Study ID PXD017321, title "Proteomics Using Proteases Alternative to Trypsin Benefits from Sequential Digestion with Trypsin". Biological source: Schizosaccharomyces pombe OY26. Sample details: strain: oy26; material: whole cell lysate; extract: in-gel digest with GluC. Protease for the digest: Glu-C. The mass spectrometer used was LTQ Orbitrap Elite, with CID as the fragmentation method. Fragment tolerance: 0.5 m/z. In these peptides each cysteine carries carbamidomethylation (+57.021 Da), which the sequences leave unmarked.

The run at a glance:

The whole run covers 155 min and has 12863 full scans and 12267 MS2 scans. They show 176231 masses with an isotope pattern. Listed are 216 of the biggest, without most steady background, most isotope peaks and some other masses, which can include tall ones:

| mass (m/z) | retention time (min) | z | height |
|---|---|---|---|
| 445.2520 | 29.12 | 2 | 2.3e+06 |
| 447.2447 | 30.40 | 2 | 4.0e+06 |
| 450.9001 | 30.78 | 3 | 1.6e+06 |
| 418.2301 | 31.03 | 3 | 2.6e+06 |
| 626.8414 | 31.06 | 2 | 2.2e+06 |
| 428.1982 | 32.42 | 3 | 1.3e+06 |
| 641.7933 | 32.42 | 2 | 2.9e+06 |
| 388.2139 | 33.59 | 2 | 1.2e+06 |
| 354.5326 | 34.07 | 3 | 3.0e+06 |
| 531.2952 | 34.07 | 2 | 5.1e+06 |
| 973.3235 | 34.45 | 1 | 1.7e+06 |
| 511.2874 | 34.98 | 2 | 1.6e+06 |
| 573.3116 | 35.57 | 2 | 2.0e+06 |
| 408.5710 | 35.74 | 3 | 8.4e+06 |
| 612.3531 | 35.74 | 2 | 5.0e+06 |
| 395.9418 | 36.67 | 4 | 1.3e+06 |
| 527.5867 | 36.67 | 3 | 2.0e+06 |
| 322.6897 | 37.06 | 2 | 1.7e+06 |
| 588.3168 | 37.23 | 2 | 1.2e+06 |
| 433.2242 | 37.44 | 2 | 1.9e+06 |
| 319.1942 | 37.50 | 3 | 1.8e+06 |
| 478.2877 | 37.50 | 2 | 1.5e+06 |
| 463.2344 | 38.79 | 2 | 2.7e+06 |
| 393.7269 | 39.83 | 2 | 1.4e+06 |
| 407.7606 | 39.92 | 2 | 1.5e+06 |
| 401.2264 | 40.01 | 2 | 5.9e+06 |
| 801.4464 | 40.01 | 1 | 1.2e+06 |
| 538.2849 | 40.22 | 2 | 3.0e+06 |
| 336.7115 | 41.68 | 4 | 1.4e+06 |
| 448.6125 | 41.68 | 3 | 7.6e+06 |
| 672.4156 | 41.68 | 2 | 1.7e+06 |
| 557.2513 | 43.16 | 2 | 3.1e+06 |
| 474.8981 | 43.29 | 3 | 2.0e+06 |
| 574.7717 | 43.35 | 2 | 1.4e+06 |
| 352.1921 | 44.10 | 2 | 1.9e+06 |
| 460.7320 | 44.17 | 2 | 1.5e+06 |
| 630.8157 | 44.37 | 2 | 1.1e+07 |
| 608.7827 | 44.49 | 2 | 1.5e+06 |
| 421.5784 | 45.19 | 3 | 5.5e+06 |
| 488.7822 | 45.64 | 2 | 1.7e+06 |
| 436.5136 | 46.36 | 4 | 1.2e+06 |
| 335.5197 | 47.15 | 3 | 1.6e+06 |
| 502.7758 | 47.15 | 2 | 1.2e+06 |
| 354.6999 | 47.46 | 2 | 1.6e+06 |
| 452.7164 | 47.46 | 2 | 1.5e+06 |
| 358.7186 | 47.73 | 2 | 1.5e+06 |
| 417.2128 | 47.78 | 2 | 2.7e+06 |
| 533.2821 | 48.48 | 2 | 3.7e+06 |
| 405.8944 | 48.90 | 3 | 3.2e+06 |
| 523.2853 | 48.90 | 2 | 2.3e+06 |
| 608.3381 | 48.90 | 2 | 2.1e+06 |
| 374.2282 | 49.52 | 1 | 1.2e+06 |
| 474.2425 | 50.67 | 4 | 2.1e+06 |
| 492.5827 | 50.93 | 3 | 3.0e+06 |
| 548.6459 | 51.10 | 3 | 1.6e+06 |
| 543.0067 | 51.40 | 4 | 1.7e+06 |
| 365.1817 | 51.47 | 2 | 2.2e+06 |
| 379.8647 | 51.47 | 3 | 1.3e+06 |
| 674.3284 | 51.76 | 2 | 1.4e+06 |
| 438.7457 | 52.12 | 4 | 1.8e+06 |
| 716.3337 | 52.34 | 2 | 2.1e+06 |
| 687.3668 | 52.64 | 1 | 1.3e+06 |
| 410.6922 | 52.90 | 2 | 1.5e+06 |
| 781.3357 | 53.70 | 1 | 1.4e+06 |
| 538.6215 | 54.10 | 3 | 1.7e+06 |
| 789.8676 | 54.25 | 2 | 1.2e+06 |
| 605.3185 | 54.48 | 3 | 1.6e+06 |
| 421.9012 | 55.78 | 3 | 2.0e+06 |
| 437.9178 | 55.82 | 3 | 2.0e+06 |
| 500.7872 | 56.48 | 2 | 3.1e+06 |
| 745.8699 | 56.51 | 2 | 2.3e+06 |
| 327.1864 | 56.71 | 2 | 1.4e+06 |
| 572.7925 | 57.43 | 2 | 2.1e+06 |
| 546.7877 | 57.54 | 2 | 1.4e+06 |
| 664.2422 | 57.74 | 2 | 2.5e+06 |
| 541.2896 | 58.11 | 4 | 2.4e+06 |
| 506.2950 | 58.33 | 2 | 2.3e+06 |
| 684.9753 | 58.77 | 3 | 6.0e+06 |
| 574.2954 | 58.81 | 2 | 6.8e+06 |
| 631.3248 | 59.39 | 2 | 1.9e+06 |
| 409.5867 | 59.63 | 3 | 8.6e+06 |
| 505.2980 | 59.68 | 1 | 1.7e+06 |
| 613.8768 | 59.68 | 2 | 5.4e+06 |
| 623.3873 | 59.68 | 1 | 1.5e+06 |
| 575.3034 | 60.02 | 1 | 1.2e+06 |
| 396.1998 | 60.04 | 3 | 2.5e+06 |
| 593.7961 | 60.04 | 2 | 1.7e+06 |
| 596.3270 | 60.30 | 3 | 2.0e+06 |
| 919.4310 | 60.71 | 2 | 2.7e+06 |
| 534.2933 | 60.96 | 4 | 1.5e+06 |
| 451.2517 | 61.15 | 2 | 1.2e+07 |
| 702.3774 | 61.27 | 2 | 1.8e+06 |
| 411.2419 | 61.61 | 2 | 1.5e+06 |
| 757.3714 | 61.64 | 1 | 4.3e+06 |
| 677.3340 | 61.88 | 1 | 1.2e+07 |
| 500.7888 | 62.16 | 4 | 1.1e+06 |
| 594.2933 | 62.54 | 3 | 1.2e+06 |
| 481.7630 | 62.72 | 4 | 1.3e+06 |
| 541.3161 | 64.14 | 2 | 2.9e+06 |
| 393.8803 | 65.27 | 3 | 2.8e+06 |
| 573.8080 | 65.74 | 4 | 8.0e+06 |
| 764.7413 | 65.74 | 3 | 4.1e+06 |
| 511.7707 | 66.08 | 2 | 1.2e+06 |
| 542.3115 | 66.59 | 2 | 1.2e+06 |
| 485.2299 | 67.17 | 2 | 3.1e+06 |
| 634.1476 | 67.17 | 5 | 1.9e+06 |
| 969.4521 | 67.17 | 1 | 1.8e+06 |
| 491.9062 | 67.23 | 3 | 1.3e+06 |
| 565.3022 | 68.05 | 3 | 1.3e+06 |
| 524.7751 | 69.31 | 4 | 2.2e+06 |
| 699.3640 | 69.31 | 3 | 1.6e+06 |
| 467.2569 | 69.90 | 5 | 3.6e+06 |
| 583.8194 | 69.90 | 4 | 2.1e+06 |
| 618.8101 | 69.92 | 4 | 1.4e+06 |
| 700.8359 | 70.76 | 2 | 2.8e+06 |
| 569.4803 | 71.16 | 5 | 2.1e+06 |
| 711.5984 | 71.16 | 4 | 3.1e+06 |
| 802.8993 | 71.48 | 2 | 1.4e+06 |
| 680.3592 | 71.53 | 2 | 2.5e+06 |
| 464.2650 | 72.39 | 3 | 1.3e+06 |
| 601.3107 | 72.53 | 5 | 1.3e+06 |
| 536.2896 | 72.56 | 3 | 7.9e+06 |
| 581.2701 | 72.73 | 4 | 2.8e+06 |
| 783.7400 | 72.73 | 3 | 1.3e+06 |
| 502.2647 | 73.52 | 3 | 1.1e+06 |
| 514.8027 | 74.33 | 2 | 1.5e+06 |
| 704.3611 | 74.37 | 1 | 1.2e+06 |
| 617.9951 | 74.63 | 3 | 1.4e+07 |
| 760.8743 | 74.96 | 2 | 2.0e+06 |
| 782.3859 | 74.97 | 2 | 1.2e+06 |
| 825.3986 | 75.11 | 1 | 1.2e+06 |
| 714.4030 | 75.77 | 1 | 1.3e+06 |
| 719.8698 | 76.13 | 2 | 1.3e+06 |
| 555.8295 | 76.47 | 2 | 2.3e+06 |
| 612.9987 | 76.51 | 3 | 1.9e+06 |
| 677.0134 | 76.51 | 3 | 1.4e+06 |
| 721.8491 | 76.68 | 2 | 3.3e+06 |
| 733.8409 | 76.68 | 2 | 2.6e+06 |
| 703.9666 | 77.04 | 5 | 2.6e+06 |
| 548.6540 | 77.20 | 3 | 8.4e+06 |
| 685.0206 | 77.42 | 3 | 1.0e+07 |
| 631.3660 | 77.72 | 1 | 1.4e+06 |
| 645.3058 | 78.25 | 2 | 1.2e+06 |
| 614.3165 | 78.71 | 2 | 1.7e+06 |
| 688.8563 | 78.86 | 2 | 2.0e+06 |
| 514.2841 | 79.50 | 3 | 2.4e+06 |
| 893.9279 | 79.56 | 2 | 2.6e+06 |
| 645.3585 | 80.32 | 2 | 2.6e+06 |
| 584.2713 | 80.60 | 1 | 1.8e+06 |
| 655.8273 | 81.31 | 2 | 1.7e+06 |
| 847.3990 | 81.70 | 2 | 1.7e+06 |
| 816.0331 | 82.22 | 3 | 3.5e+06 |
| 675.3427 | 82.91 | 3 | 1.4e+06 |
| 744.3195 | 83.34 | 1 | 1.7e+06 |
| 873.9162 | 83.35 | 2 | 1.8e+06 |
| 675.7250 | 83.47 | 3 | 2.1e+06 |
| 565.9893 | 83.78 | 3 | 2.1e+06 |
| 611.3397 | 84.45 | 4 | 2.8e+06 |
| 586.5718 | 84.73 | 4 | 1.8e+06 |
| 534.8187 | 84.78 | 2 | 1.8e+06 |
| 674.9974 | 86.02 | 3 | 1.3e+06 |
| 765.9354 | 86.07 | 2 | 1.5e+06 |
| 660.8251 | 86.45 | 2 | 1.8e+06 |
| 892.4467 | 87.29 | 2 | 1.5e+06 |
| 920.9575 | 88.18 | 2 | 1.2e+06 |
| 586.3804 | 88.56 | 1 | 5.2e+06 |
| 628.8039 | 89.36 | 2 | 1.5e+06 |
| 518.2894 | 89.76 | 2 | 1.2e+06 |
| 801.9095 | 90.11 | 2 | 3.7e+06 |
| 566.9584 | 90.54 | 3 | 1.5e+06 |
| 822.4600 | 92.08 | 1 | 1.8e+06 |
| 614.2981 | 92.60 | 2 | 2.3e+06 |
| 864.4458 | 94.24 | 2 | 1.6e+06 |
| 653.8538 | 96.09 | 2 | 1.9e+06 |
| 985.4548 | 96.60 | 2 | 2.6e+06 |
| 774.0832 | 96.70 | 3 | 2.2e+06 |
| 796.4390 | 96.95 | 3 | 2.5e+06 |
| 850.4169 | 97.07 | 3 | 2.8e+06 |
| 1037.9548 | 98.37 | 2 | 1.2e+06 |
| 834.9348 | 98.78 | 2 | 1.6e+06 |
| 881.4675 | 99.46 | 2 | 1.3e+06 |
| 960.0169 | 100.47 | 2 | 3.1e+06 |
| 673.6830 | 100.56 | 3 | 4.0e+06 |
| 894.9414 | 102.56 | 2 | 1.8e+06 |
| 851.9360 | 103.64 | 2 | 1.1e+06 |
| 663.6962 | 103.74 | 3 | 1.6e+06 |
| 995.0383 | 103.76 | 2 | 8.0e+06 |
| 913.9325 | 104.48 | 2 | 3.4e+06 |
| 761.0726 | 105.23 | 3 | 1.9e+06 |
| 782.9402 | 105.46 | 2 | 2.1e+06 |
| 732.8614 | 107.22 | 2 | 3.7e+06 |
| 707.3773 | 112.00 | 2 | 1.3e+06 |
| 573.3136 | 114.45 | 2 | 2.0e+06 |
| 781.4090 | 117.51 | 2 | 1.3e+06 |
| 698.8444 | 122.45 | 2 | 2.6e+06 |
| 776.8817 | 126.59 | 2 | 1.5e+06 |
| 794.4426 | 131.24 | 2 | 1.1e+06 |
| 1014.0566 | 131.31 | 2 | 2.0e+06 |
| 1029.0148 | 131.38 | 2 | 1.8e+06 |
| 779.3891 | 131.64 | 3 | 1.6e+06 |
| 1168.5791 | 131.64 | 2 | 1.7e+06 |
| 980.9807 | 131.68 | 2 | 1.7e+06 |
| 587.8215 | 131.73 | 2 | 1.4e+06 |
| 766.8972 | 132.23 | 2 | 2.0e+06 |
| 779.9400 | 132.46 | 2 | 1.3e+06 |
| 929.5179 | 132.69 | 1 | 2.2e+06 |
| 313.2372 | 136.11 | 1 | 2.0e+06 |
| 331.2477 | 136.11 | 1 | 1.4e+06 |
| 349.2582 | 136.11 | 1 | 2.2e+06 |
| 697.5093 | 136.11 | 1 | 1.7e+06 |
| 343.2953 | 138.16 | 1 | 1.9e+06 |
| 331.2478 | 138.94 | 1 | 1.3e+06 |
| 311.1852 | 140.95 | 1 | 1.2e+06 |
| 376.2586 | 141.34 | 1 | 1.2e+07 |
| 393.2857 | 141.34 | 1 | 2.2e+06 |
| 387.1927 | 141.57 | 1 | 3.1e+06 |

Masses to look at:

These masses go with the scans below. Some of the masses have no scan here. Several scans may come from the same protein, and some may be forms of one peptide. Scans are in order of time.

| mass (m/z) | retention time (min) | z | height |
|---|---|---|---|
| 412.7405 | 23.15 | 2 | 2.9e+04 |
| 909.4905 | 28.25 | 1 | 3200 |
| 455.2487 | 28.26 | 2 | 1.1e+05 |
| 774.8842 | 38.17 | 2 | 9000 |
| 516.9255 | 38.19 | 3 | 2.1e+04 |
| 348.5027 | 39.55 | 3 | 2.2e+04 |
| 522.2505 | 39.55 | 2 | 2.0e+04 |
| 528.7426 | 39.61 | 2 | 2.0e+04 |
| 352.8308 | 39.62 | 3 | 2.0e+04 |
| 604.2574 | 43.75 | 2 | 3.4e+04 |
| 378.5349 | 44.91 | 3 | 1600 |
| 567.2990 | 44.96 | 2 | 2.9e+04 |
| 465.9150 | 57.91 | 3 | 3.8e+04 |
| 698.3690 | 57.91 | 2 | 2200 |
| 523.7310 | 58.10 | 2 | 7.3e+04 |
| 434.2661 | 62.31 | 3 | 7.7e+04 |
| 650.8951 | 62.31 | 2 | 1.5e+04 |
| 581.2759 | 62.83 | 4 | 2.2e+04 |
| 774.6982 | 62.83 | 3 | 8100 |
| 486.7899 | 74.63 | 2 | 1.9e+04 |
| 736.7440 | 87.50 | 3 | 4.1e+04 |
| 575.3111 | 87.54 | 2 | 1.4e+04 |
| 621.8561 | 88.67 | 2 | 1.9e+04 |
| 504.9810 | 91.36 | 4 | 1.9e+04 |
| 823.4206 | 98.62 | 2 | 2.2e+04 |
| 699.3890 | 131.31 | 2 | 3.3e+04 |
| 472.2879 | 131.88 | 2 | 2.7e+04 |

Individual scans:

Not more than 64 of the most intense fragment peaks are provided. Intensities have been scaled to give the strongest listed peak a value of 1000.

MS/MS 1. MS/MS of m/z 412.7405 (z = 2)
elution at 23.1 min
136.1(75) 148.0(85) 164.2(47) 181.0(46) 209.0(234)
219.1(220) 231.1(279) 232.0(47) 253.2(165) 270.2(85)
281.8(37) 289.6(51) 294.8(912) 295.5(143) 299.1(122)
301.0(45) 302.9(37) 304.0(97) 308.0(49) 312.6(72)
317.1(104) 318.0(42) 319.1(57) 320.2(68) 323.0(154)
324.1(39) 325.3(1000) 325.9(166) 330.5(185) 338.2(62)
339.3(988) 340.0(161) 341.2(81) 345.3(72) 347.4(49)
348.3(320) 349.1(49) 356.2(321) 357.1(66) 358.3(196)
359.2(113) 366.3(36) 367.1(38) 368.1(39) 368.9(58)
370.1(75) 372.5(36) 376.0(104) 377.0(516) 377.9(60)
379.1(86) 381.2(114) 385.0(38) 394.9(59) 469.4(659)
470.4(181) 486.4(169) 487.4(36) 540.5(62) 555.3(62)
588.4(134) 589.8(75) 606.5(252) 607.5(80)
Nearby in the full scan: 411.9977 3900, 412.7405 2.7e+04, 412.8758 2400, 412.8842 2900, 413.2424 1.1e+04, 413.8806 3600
Interpreted peaks: y_1 +E = 148.0, y_2 +A = 219.1, y_3 +H = 356.2, y_5 +AK = 555.3, b_2 +LR = 270.2, b_3 +A = 341.2, b_4 +K = 469.4, b_5 +H = 606.5, y_3-H2O = 338.2, b_2-NH3 = 253.2, b_5-H2O = 588.4, y_3+i = 357.1, b_4+i = 470.4, b_5+i = 607.5
Putative peptide: LRAKHAE
Conf.: firm

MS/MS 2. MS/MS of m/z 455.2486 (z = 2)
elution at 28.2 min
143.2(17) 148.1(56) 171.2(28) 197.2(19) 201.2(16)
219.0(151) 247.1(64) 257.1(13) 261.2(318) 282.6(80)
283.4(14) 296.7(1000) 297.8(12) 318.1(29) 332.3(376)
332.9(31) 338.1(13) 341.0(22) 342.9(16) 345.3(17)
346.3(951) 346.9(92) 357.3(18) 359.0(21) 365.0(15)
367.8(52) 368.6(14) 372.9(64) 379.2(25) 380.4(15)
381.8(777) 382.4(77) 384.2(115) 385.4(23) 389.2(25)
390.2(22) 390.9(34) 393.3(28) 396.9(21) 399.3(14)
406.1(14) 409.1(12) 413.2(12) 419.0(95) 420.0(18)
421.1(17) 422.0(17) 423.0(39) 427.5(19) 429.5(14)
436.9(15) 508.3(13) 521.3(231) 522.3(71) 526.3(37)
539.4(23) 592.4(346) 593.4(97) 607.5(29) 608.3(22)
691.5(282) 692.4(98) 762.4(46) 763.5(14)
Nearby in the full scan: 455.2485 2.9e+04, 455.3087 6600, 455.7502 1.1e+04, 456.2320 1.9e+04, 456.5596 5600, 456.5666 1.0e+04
Interpreted peaks: y_1 +E = 148.1, y_2 +A = 219.0, y_3 +V = 318.1, y_4 +A = 389.2, y_5 +H = 526.3, b_3 +RVQ = 384.2, b_4 +H = 521.3, b_4^2 = 261.2, b_5 +A = 592.4, b_5^2 = 296.7, b_6 +V = 691.5, b_6^2 = 346.3, b_7 +A = 762.4, b_7^2 = 381.8, b_4+i = 522.3, b_5+i = 593.4, b_6+i = 692.4, b_7+i = 763.5
Putative peptide: RVQHAVAE
Conf.: firm

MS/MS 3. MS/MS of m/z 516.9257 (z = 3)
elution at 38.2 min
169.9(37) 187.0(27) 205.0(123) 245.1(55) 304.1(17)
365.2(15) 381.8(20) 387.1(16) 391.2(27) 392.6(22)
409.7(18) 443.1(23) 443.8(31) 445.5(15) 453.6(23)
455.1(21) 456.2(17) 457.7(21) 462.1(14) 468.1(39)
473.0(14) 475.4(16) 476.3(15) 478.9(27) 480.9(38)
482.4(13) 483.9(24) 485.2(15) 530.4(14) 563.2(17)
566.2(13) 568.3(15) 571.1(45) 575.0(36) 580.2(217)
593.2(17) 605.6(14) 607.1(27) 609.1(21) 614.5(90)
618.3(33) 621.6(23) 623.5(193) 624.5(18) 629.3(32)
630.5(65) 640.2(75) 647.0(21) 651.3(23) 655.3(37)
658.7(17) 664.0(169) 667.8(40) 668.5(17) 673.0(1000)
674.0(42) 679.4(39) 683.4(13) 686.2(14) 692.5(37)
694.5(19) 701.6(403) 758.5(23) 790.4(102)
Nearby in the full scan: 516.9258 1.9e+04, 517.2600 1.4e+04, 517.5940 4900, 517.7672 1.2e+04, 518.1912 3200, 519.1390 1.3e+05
Interpreted peaks: y_2 +GE = 205.0, y_4 +SV = 391.2, y_13^2 = 647.0, b_10^2 = 478.9, b_12^2 +TT = 580.2, b_13^2 +S = 623.5, b_14^2 +V = 673.0, b_15^2 +G = 701.6, b_14-H2O^2 = 664.0, b_7 or b_13-H2O^2 = 614.5
Putative peptide: AGKNSGVDARTTSVGE
Conf.: firm

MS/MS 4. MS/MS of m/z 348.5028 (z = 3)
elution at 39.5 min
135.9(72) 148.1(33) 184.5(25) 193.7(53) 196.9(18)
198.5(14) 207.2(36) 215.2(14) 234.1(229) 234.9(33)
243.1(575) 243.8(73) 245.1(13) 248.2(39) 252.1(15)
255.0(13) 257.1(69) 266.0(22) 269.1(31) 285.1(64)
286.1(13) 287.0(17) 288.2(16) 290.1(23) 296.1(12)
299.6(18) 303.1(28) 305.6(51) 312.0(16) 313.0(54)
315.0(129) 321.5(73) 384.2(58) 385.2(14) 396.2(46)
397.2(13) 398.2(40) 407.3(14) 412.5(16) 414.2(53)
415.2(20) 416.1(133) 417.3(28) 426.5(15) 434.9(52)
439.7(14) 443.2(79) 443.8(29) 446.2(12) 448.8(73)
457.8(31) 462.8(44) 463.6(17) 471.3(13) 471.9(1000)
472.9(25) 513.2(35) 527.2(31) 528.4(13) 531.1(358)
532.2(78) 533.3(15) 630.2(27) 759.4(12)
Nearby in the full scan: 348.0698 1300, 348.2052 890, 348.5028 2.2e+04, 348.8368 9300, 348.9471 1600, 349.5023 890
Interpreted peaks: y_1 +E = 148.1, y_2 +H = 285.1, y_3 +M = 416.1, y_4 +D = 531.1, y_5 +V = 630.2, y_7^2 +RV = 443.2, y_8^2 +G = 471.9, b_4 = 414.2, b_8^2 = 448.8, y_3-H2O = 398.2, b_4-H2O = 396.2, b_4-H2O+i = 397.2, b_4+i = 415.2, y_3+i = 417.3, y_4+i = 532.2
Putative peptide: TGRVVDMHE
Conf.: firm

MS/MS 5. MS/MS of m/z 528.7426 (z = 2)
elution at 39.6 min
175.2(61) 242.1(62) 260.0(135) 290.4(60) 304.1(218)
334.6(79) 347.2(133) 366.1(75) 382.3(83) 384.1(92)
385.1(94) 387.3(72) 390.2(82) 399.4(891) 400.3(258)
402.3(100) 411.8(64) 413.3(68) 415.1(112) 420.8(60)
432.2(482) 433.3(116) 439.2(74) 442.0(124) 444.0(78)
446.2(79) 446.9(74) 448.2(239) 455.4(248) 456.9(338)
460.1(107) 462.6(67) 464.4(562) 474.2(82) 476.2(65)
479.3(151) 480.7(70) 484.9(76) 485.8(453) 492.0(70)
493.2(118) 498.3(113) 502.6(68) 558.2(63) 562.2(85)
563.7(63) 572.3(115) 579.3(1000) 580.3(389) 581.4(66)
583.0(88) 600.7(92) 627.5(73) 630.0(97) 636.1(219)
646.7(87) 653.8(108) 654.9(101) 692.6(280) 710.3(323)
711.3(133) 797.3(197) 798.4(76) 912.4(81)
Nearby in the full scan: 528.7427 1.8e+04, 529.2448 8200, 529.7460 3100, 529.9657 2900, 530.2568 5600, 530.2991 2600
Interpreted peaks: y_2 +RE = 304.1, y_3 +K = 432.2, y_4 +F = 579.3, y_5 +M = 710.3, y_6 +S = 797.3, y_6^2 = 399.4, y_7 +D = 912.4, y_7^2 = 456.9, b_3 +SGD = 260.0, b_4 +S = 347.2, y_4-NH3 = 562.2, y_8-H2O^2 = 476.2, b_3-H2O = 242.1, b_5-H2O = 460.1, y_3+i = 433.3, y_4+i = 580.3, y_5+i = 711.3, y_6+i = 798.4
Putative peptide: SGDSMFKRE
Conf.: firm

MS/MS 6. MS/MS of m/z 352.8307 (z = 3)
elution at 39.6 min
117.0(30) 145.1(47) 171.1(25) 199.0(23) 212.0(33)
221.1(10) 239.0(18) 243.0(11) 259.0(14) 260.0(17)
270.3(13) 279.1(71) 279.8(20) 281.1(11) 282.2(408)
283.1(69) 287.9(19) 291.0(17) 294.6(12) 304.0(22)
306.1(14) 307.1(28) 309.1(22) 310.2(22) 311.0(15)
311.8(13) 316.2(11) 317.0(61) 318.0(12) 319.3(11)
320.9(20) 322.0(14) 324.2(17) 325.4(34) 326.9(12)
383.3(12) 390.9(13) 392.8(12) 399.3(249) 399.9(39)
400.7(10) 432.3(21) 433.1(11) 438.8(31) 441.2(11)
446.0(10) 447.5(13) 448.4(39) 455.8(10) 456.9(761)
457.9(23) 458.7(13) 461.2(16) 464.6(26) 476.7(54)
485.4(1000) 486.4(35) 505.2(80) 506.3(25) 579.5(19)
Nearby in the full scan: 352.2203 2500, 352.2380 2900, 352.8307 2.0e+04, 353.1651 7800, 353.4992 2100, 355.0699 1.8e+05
Same neutral mass as scan 5, at another charge and at about the same time. The peaks in common include scan 5's y_3, y_6^2 and y_7^2.
Interpreted peaks: y_3 +KRE = 432.3, y_6^2 +SMF = 399.3, y_7^2 +D = 456.9, y_8^2 +G = 485.4, b_2 +SG = 145.1, a_2 = 117.0
Putative peptide: SGDSMFKRE
Conf.: firm

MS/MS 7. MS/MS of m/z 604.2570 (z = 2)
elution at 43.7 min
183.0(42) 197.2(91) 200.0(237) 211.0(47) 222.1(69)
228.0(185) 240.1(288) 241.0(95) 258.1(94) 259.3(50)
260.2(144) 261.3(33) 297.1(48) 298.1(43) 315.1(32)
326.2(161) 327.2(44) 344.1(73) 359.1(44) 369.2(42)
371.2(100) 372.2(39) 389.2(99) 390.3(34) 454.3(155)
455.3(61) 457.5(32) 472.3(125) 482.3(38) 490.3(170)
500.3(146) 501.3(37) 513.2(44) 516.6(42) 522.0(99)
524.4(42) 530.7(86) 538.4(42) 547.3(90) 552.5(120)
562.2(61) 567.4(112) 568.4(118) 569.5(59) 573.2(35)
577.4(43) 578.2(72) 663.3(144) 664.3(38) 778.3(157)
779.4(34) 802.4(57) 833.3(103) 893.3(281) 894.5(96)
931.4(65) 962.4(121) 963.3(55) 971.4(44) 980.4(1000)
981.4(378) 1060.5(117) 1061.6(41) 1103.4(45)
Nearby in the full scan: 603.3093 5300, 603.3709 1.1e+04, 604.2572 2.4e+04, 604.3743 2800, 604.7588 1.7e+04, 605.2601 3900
Interpreted peaks: y_4 = 562.2, y_5 +T = 663.3, y_6 +D = 778.3, y_7 +D = 893.3, y_8 +S = 980.4, y_9^2 +L = 547.3, b_2 +NL = 228.0, b_3 +S = 315.1, b_7 = 802.4, b_8 +E = 931.4, b_9 +E = 1060.5, b_9^2 = 530.7, y_8-H2O = 962.4, b_2-NH3 = 211.0, b_3-H2O = 297.1, a_2 = 200.0, y_5+i = 664.3, y_6+i = 779.4, y_7+i = 894.5, y_8+i = 981.4, b_9+i = 1061.6
Putative peptide: NLSDDTREEE
Conf.: firm

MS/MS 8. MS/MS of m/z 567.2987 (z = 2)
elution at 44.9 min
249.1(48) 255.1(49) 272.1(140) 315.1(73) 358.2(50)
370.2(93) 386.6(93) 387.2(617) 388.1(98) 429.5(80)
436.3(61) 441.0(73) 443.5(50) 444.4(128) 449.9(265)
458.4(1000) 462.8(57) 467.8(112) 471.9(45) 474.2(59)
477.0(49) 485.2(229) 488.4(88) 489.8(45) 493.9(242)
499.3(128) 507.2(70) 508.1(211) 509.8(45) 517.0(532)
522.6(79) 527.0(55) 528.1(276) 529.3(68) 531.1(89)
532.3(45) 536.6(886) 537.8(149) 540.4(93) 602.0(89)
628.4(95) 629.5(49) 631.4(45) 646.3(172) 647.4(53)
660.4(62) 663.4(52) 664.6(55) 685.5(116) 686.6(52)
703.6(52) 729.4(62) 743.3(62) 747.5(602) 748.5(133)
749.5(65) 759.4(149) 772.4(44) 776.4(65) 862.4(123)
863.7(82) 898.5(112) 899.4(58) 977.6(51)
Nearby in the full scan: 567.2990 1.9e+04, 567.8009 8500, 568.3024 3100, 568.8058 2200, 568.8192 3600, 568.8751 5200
Interpreted peaks: y_4 = 488.4, y_6 +AT = 660.4, y_7 +S = 747.5, y_8 +D = 862.4, y_9 +D = 977.6, b_2 +RD = 272.1, b_3 +D = 387.2, b_4 +S = 474.2, b_6 +AT = 646.3, b_7 +L = 759.4, b_8^2 +R = 458.4, y_3-NH3 = 358.2, y_7-H2O = 729.4, b_2-NH3 = 255.1, b_3-NH3 = 370.2, b_8-NH3 = 898.5, b_3+i = 388.1, b_6+i = 647.4, y_7+i = 748.5, b_8-NH3+i = 899.4
Putative peptide: RDDSATLRVT
Conf.: firm

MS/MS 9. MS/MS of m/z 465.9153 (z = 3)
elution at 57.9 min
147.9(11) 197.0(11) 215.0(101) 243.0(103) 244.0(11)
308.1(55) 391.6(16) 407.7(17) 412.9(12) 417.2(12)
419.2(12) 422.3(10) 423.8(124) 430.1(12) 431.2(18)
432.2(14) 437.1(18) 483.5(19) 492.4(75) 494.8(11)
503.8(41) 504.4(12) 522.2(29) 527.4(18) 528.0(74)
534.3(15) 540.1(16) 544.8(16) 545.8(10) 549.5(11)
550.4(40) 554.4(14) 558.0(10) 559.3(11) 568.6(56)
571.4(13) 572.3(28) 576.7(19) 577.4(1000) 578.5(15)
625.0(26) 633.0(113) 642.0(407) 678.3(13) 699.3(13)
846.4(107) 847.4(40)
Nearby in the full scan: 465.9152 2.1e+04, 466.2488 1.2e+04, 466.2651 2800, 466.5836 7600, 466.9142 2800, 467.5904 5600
Interpreted peaks: y_8 = 846.4, y_8^2 = 423.8, y_9^2 +H = 492.4, y_10^2 +A = 528.0, y_11^2 +V = 577.4, y_12^2 +E = 642.0, b_2 +IE = 243.0, b_5 +VAH = 550.4, b_12^2 = 625.0, y_12-H2O^2 = 633.0, a_2 = 215.0, a_5 = 522.2, y_8+i = 847.4
Putative peptide: IEVAHPAAKSMIE
Conf.: firm

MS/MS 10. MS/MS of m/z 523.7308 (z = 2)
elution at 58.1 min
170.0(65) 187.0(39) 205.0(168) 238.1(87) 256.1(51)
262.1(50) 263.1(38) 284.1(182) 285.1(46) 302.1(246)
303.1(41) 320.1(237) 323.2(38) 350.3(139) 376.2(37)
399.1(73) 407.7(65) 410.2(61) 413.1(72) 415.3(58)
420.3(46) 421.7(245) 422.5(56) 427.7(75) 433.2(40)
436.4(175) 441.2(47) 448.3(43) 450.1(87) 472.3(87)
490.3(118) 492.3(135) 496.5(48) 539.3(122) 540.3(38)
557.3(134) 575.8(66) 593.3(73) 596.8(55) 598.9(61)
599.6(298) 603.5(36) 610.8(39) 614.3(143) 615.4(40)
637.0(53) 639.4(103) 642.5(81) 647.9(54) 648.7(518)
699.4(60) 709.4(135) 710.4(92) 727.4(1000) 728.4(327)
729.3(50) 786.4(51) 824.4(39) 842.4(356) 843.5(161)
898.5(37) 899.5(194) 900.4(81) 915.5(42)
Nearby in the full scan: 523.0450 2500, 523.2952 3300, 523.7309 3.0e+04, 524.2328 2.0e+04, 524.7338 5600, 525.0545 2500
Interpreted peaks: y_2 +GE = 205.0, y_3 +D = 320.1, y_4 +I = 433.2, y_5 +G = 490.3, b_3 +GQH = 323.2, b_4 +S = 410.2, b_5 +F = 557.3, b_6 +G = 614.3, b_7 +I = 727.4, b_8 +D = 842.4, b_8^2 = 421.7, b_9 +G = 899.5, y_2-H2O = 187.0, y_3-H2O = 302.1, y_4-H2O = 415.3, y_5-H2O = 472.3, b_5-H2O = 539.3, b_7-H2O = 709.4, b_8-H2O = 824.4, a_7 = 699.4, b_6+i = 615.4, b_7+i = 728.4, b_8+i = 843.5, b_9+i = 900.4
Putative peptide: GQHSFGIDGE
Conf.: firm

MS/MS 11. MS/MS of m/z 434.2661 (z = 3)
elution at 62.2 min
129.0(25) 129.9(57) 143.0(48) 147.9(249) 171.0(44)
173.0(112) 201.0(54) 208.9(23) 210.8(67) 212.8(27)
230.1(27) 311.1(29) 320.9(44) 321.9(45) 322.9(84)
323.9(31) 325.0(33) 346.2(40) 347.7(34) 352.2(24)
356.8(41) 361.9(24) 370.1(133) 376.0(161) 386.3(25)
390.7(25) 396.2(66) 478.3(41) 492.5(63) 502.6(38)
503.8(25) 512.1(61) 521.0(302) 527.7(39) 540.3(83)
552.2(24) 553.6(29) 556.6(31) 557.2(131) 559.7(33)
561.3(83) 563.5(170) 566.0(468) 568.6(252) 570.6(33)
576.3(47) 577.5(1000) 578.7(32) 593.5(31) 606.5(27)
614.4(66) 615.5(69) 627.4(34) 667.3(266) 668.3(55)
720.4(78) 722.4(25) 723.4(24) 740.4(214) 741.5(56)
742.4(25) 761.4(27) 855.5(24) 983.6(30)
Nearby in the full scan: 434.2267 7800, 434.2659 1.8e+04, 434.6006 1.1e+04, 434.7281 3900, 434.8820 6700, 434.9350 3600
Interpreted peaks: y_1 +E = 147.9, y_5 = 561.3, y_7 +SI = 761.4, y_10^2 +KLQ = 566.0, y_11^2 +V = 615.5, b_2 +AV = 171.0, b_5 +KLQ = 540.3, b_6 +S = 627.4, b_7 +I = 740.4, b_10^2 +KTA = 521.0, b_11^2 +I = 577.5, b_11-H2O^2 = 568.6, y_10-H2O^2 or y_10-NH3^2 = 557.2, b_7+i = 741.5
Putative peptide: AVKLQSIKTAIE
Conf.: firm

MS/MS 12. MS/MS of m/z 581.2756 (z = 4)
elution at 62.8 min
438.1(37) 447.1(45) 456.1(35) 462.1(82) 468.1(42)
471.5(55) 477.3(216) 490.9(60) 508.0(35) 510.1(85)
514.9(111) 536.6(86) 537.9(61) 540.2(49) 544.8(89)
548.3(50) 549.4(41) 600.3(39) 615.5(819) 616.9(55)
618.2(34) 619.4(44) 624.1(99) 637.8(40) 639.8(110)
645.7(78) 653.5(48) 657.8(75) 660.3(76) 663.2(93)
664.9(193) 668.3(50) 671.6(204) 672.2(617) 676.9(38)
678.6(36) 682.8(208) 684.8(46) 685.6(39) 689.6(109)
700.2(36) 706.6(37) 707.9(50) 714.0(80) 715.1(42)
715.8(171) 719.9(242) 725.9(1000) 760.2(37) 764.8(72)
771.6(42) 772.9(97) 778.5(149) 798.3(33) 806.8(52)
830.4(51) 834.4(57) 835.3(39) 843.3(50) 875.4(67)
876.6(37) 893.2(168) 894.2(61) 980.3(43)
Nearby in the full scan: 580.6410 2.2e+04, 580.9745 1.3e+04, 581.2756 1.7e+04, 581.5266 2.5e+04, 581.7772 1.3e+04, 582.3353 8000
Relative to scan 7, this peptide measures about 1114.57 Da heavier. Shared peaks include that scan's y_5, y_7 and y_8.
Interpreted peaks: y_5 = 663.2, y_7 +DD = 893.2, y_8 +S = 980.3, b_11^2 = 615.5, b_12^2 +L = 672.2, b_13^2 +S = 715.8, b_13^3 = 477.3, b_14^2 +D = 772.9, b_17^3 +DTR = 639.8, b_18^3 +E = 682.8, b_19^3 +E = 725.9, y_7+i = 894.2
Putative peptide: RDDSATLRVTNLSDDTREEE
Conf.: firm

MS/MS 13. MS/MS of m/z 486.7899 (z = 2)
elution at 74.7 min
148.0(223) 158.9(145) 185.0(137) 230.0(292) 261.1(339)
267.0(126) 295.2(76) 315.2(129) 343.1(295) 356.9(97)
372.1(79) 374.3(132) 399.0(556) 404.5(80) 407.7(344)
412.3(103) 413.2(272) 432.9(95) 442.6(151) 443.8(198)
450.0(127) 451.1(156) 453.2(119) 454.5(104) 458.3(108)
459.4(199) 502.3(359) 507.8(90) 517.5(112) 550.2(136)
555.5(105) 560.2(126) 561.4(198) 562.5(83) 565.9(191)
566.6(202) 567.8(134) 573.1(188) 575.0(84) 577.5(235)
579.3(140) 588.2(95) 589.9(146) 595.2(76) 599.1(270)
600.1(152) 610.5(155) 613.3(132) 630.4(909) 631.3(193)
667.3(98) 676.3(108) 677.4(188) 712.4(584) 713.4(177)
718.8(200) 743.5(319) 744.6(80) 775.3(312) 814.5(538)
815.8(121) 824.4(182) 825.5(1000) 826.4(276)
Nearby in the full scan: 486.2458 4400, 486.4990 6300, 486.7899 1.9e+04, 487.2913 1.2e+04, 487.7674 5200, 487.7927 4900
Interpreted peaks: y_1 +E = 148.0, y_2 +L = 261.1, y_3 +L = 374.3, y_4 +K = 502.3, y_5 +Q = 630.4, y_6 +L = 743.5, y_6^2 = 372.1, y_7 +A = 814.5, y_7^2 = 407.7, b_2 +SA = 158.9, b_3 +A = 230.0, b_4 +L = 343.1, b_7 +QKL = 712.4, b_8 +L = 825.5, b_5-H2O = 453.2, b_8-H2O^2 = 404.5, y_5+i = 631.3, b_7+i = 713.4, y_6+i = 744.6, b_8+i = 826.4
Putative peptide: SAALQKLLE
Conf.: good

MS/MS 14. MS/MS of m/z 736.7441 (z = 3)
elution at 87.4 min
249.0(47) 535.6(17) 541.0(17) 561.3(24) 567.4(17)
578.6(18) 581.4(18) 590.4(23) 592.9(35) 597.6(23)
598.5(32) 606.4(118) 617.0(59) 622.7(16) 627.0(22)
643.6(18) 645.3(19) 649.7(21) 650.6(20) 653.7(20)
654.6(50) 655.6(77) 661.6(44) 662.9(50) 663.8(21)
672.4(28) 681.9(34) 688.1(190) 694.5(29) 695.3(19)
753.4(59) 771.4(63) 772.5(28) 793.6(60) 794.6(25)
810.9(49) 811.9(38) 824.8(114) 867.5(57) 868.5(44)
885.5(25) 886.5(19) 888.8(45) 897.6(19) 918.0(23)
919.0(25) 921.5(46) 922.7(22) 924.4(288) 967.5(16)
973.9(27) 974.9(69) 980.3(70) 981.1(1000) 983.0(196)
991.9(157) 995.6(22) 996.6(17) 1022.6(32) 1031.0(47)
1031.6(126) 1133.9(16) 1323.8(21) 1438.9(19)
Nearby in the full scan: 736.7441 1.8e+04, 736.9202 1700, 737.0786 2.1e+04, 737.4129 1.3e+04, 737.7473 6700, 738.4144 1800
Interpreted peaks: y_2 +TE = 249.0, y_5 +KAL = 561.3, y_7 +PI = 771.4, y_8 +N = 885.5, y_18^2 = 991.9, b_5 = 581.4, b_6 +L = 694.5, b_7 +V = 793.6, b_8 +Q = 921.5, b_10^2 +NC = 598.5, b_11^2 +G = 627.0, b_12 +A = 1323.8, b_15^2 +NPI = 824.8, b_17^2 +KA = 924.4, b_18^2 +L = 981.1, b_19^2 +T = 1031.0, b_19^3 = 688.1, y_7-H2O = 753.4, y_8-H2O = 867.5, y_10-H2O = 995.6, y_7+i = 772.5, b_7+i = 794.6, y_8+i = 886.5, b_8+i = 922.7, y_10-H2O+i = 996.6
Putative peptide: IIPRTLVQNCGANPIKALTE
Conf.: firm

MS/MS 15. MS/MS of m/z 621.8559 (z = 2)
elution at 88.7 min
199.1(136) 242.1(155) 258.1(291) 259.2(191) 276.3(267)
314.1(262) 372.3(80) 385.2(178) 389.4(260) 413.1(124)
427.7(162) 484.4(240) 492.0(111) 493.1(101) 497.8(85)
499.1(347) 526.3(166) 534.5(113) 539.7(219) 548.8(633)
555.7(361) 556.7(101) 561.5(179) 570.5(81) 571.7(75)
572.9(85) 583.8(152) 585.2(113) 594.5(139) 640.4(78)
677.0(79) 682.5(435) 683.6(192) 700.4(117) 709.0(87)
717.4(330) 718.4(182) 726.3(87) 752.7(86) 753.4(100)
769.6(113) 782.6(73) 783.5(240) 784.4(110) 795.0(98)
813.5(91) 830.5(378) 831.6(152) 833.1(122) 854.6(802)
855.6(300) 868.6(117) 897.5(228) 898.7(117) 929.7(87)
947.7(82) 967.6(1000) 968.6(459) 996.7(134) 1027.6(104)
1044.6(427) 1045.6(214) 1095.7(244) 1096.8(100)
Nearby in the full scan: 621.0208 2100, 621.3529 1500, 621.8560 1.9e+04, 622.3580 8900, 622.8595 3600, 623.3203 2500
Interpreted peaks: y_2 +QE = 276.3, y_5 +TAL = 561.5, y_6 +R = 717.4, y_7 +L = 830.5, y_8 +V = 929.7, y_9 +D = 1044.6, b_2 +VV = 199.1, b_3 +D = 314.1, b_5 +VL = 526.3, b_6 +R = 682.5, b_7 +T = 783.5, b_8 +A = 854.6, b_9 +L = 967.6, b_10 +Q = 1095.7, y_3-NH3 = 372.3, y_6-NH3 = 700.4, y_9-NH3 = 1027.6, a_4 = 385.2, b_6+i = 683.6, y_6+i = 718.4, b_7+i = 784.4, y_7+i = 831.6, b_8+i = 855.6, b_9+i = 968.6, y_9+i = 1045.6, b_10+i = 1096.8
Putative peptide: VVDVLRTALQE
Conf.: firm

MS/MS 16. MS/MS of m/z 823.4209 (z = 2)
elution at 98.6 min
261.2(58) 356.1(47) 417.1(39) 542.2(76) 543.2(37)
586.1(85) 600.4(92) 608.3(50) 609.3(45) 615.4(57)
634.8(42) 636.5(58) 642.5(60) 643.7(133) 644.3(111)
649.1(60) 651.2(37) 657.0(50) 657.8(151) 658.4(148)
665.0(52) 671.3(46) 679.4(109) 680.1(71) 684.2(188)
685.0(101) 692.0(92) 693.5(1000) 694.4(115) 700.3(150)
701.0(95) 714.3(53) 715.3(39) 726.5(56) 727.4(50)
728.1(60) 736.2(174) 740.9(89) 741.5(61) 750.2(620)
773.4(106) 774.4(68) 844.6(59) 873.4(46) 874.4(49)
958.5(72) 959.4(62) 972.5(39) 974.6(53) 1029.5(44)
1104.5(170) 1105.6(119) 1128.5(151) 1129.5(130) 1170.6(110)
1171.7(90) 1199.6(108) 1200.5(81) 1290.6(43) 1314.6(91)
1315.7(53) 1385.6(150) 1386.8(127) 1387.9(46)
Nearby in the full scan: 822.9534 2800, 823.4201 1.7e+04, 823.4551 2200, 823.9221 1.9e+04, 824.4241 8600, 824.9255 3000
Interpreted peaks: y_2 +IE = 261.2, y_10 = 1104.5, y_11 +W = 1290.6, b_4 = 356.1, b_5 +W = 542.2, b_8 +PYR = 958.5, b_9 +A = 1029.5, b_10 +V = 1128.5, b_11 +A = 1199.6, b_11^2 = 600.4, b_12 +D = 1314.6, b_12^2 = 657.8, b_13 +A = 1385.6, b_13^2 = 693.5, b_14^2 +I = 750.2, y_12-H2O^2 = 701.0, y_10+i = 1105.6, b_10+i = 1129.5, b_11+i = 1200.5, b_12+i = 1315.7, b_13+i = 1386.8
Putative peptide: GVAQWPYRAVADAIE
Conf.: firm

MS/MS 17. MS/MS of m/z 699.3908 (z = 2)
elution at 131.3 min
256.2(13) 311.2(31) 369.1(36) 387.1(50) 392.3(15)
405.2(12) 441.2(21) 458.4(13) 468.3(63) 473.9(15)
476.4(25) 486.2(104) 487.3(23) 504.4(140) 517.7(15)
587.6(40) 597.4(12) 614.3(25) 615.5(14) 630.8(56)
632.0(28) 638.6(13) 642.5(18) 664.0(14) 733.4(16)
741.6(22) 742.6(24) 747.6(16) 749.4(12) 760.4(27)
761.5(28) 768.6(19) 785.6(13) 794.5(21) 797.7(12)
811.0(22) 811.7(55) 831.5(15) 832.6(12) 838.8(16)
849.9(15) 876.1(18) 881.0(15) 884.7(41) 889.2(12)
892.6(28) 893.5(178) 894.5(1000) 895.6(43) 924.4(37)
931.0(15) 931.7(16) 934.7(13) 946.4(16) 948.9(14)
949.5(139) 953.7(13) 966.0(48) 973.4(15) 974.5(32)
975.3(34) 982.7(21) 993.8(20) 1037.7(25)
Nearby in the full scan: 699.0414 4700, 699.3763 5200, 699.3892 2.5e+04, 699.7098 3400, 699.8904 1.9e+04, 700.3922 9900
Interpreted peaks: y_5 = 587.6, y_8 +PPL = 894.5, y_9 +V = 993.8, b_5 = 504.4, b_8 +PPL = 811.7, b_10 +LL = 1037.7, b_4-H2O = 387.1, b_5-H2O = 486.2, a_5 = 476.4, b_5-H2O+i = 487.3, y_8+i = 895.6
Putative peptide: SVSMVPPLLLNVE
Conf.: good

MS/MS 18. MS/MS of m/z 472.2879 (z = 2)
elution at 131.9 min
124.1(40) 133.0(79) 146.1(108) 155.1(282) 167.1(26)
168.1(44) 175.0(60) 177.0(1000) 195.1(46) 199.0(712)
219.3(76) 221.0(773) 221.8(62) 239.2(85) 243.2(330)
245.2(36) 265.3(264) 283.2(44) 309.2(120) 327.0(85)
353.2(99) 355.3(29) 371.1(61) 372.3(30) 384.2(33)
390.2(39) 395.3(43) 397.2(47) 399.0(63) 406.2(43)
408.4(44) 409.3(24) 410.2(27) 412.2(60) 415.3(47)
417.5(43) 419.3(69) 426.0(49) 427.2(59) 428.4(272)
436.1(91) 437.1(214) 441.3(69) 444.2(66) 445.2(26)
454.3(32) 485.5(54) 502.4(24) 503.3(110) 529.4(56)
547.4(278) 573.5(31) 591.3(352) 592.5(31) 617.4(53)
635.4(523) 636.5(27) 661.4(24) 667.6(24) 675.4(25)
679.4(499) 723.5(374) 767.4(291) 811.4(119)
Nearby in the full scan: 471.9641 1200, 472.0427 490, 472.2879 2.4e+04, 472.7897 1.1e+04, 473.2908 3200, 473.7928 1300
Interpreted peaks: -
Putative peptide: none found

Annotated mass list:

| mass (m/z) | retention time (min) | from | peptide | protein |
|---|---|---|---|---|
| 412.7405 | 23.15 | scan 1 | LRAKHAE | cct3 |
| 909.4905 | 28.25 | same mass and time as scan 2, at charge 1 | RVQHAVAE | tif35 |
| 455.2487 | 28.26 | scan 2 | RVQHAVAE | tif35 |
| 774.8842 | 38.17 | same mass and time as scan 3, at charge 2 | AGKNSGVDARTTSVGE | tif35 |
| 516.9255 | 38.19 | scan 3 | AGKNSGVDARTTSVGE | tif35 |
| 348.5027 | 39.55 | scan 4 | TGRVVDMHE | cct3 |
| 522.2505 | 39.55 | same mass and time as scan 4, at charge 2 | TGRVVDMHE | cct3 |
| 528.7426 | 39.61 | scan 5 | SGDSMFKRE | tif35 |
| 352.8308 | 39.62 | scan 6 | SGDSMFKRE | tif35 |
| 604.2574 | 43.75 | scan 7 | NLSDDTREEE | tif35 |
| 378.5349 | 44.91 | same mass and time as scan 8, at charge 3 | RDDSATLRVT | tif35 |
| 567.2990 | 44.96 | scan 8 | RDDSATLRVT | tif35 |
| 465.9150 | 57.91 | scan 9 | IEVAHPAAKSMIE | cct3 |
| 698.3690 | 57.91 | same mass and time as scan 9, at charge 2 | IEVAHPAAKSMIE | cct3 |
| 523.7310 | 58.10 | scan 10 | GQHSFGIDGE | cct3 |
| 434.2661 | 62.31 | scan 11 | AVKLQSIKTAIE | cct3 |
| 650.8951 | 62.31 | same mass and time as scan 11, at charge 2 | AVKLQSIKTAIE | cct3 |
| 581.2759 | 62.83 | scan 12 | RDDSATLRVTNLSDDTREEE | tif35 |
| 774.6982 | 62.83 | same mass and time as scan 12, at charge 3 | RDDSATLRVTNLSDDTREEE | tif35 |
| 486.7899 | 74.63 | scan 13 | SAALQKLLE | rps1201 |
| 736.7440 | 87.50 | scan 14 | IIPRTLVQNCGANPIKALTE | cct3 |
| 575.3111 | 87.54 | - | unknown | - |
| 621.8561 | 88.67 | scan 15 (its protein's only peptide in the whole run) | VVDVLRTALQE | mrpl31 (rests on one peptide) |
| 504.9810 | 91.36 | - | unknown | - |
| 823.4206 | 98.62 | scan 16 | GVAQWPYRAVADAIE | cct3 |
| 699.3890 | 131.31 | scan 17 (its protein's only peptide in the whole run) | SVSMVPPLLLNVE | trm4a (rests on one peptide) |
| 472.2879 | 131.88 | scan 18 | unknown | - |

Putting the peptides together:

- Scans 1, 4, 9, 10, 11, 14 and 16: 7 peptides of T-complex protein 1 subunit gamma (cct3, O74341). These scans cover residues 68-80, 429-489 and 497-508 of its 528 residues.
- Scans 2, 3, 5, 6, 7, 8 and 12: 6 peptides of Eukaryotic translation initiation factor 3 subunit G (tif35, P78795). These scans cover residues 60-67, 78-93 and 189-217 of its 282 residues.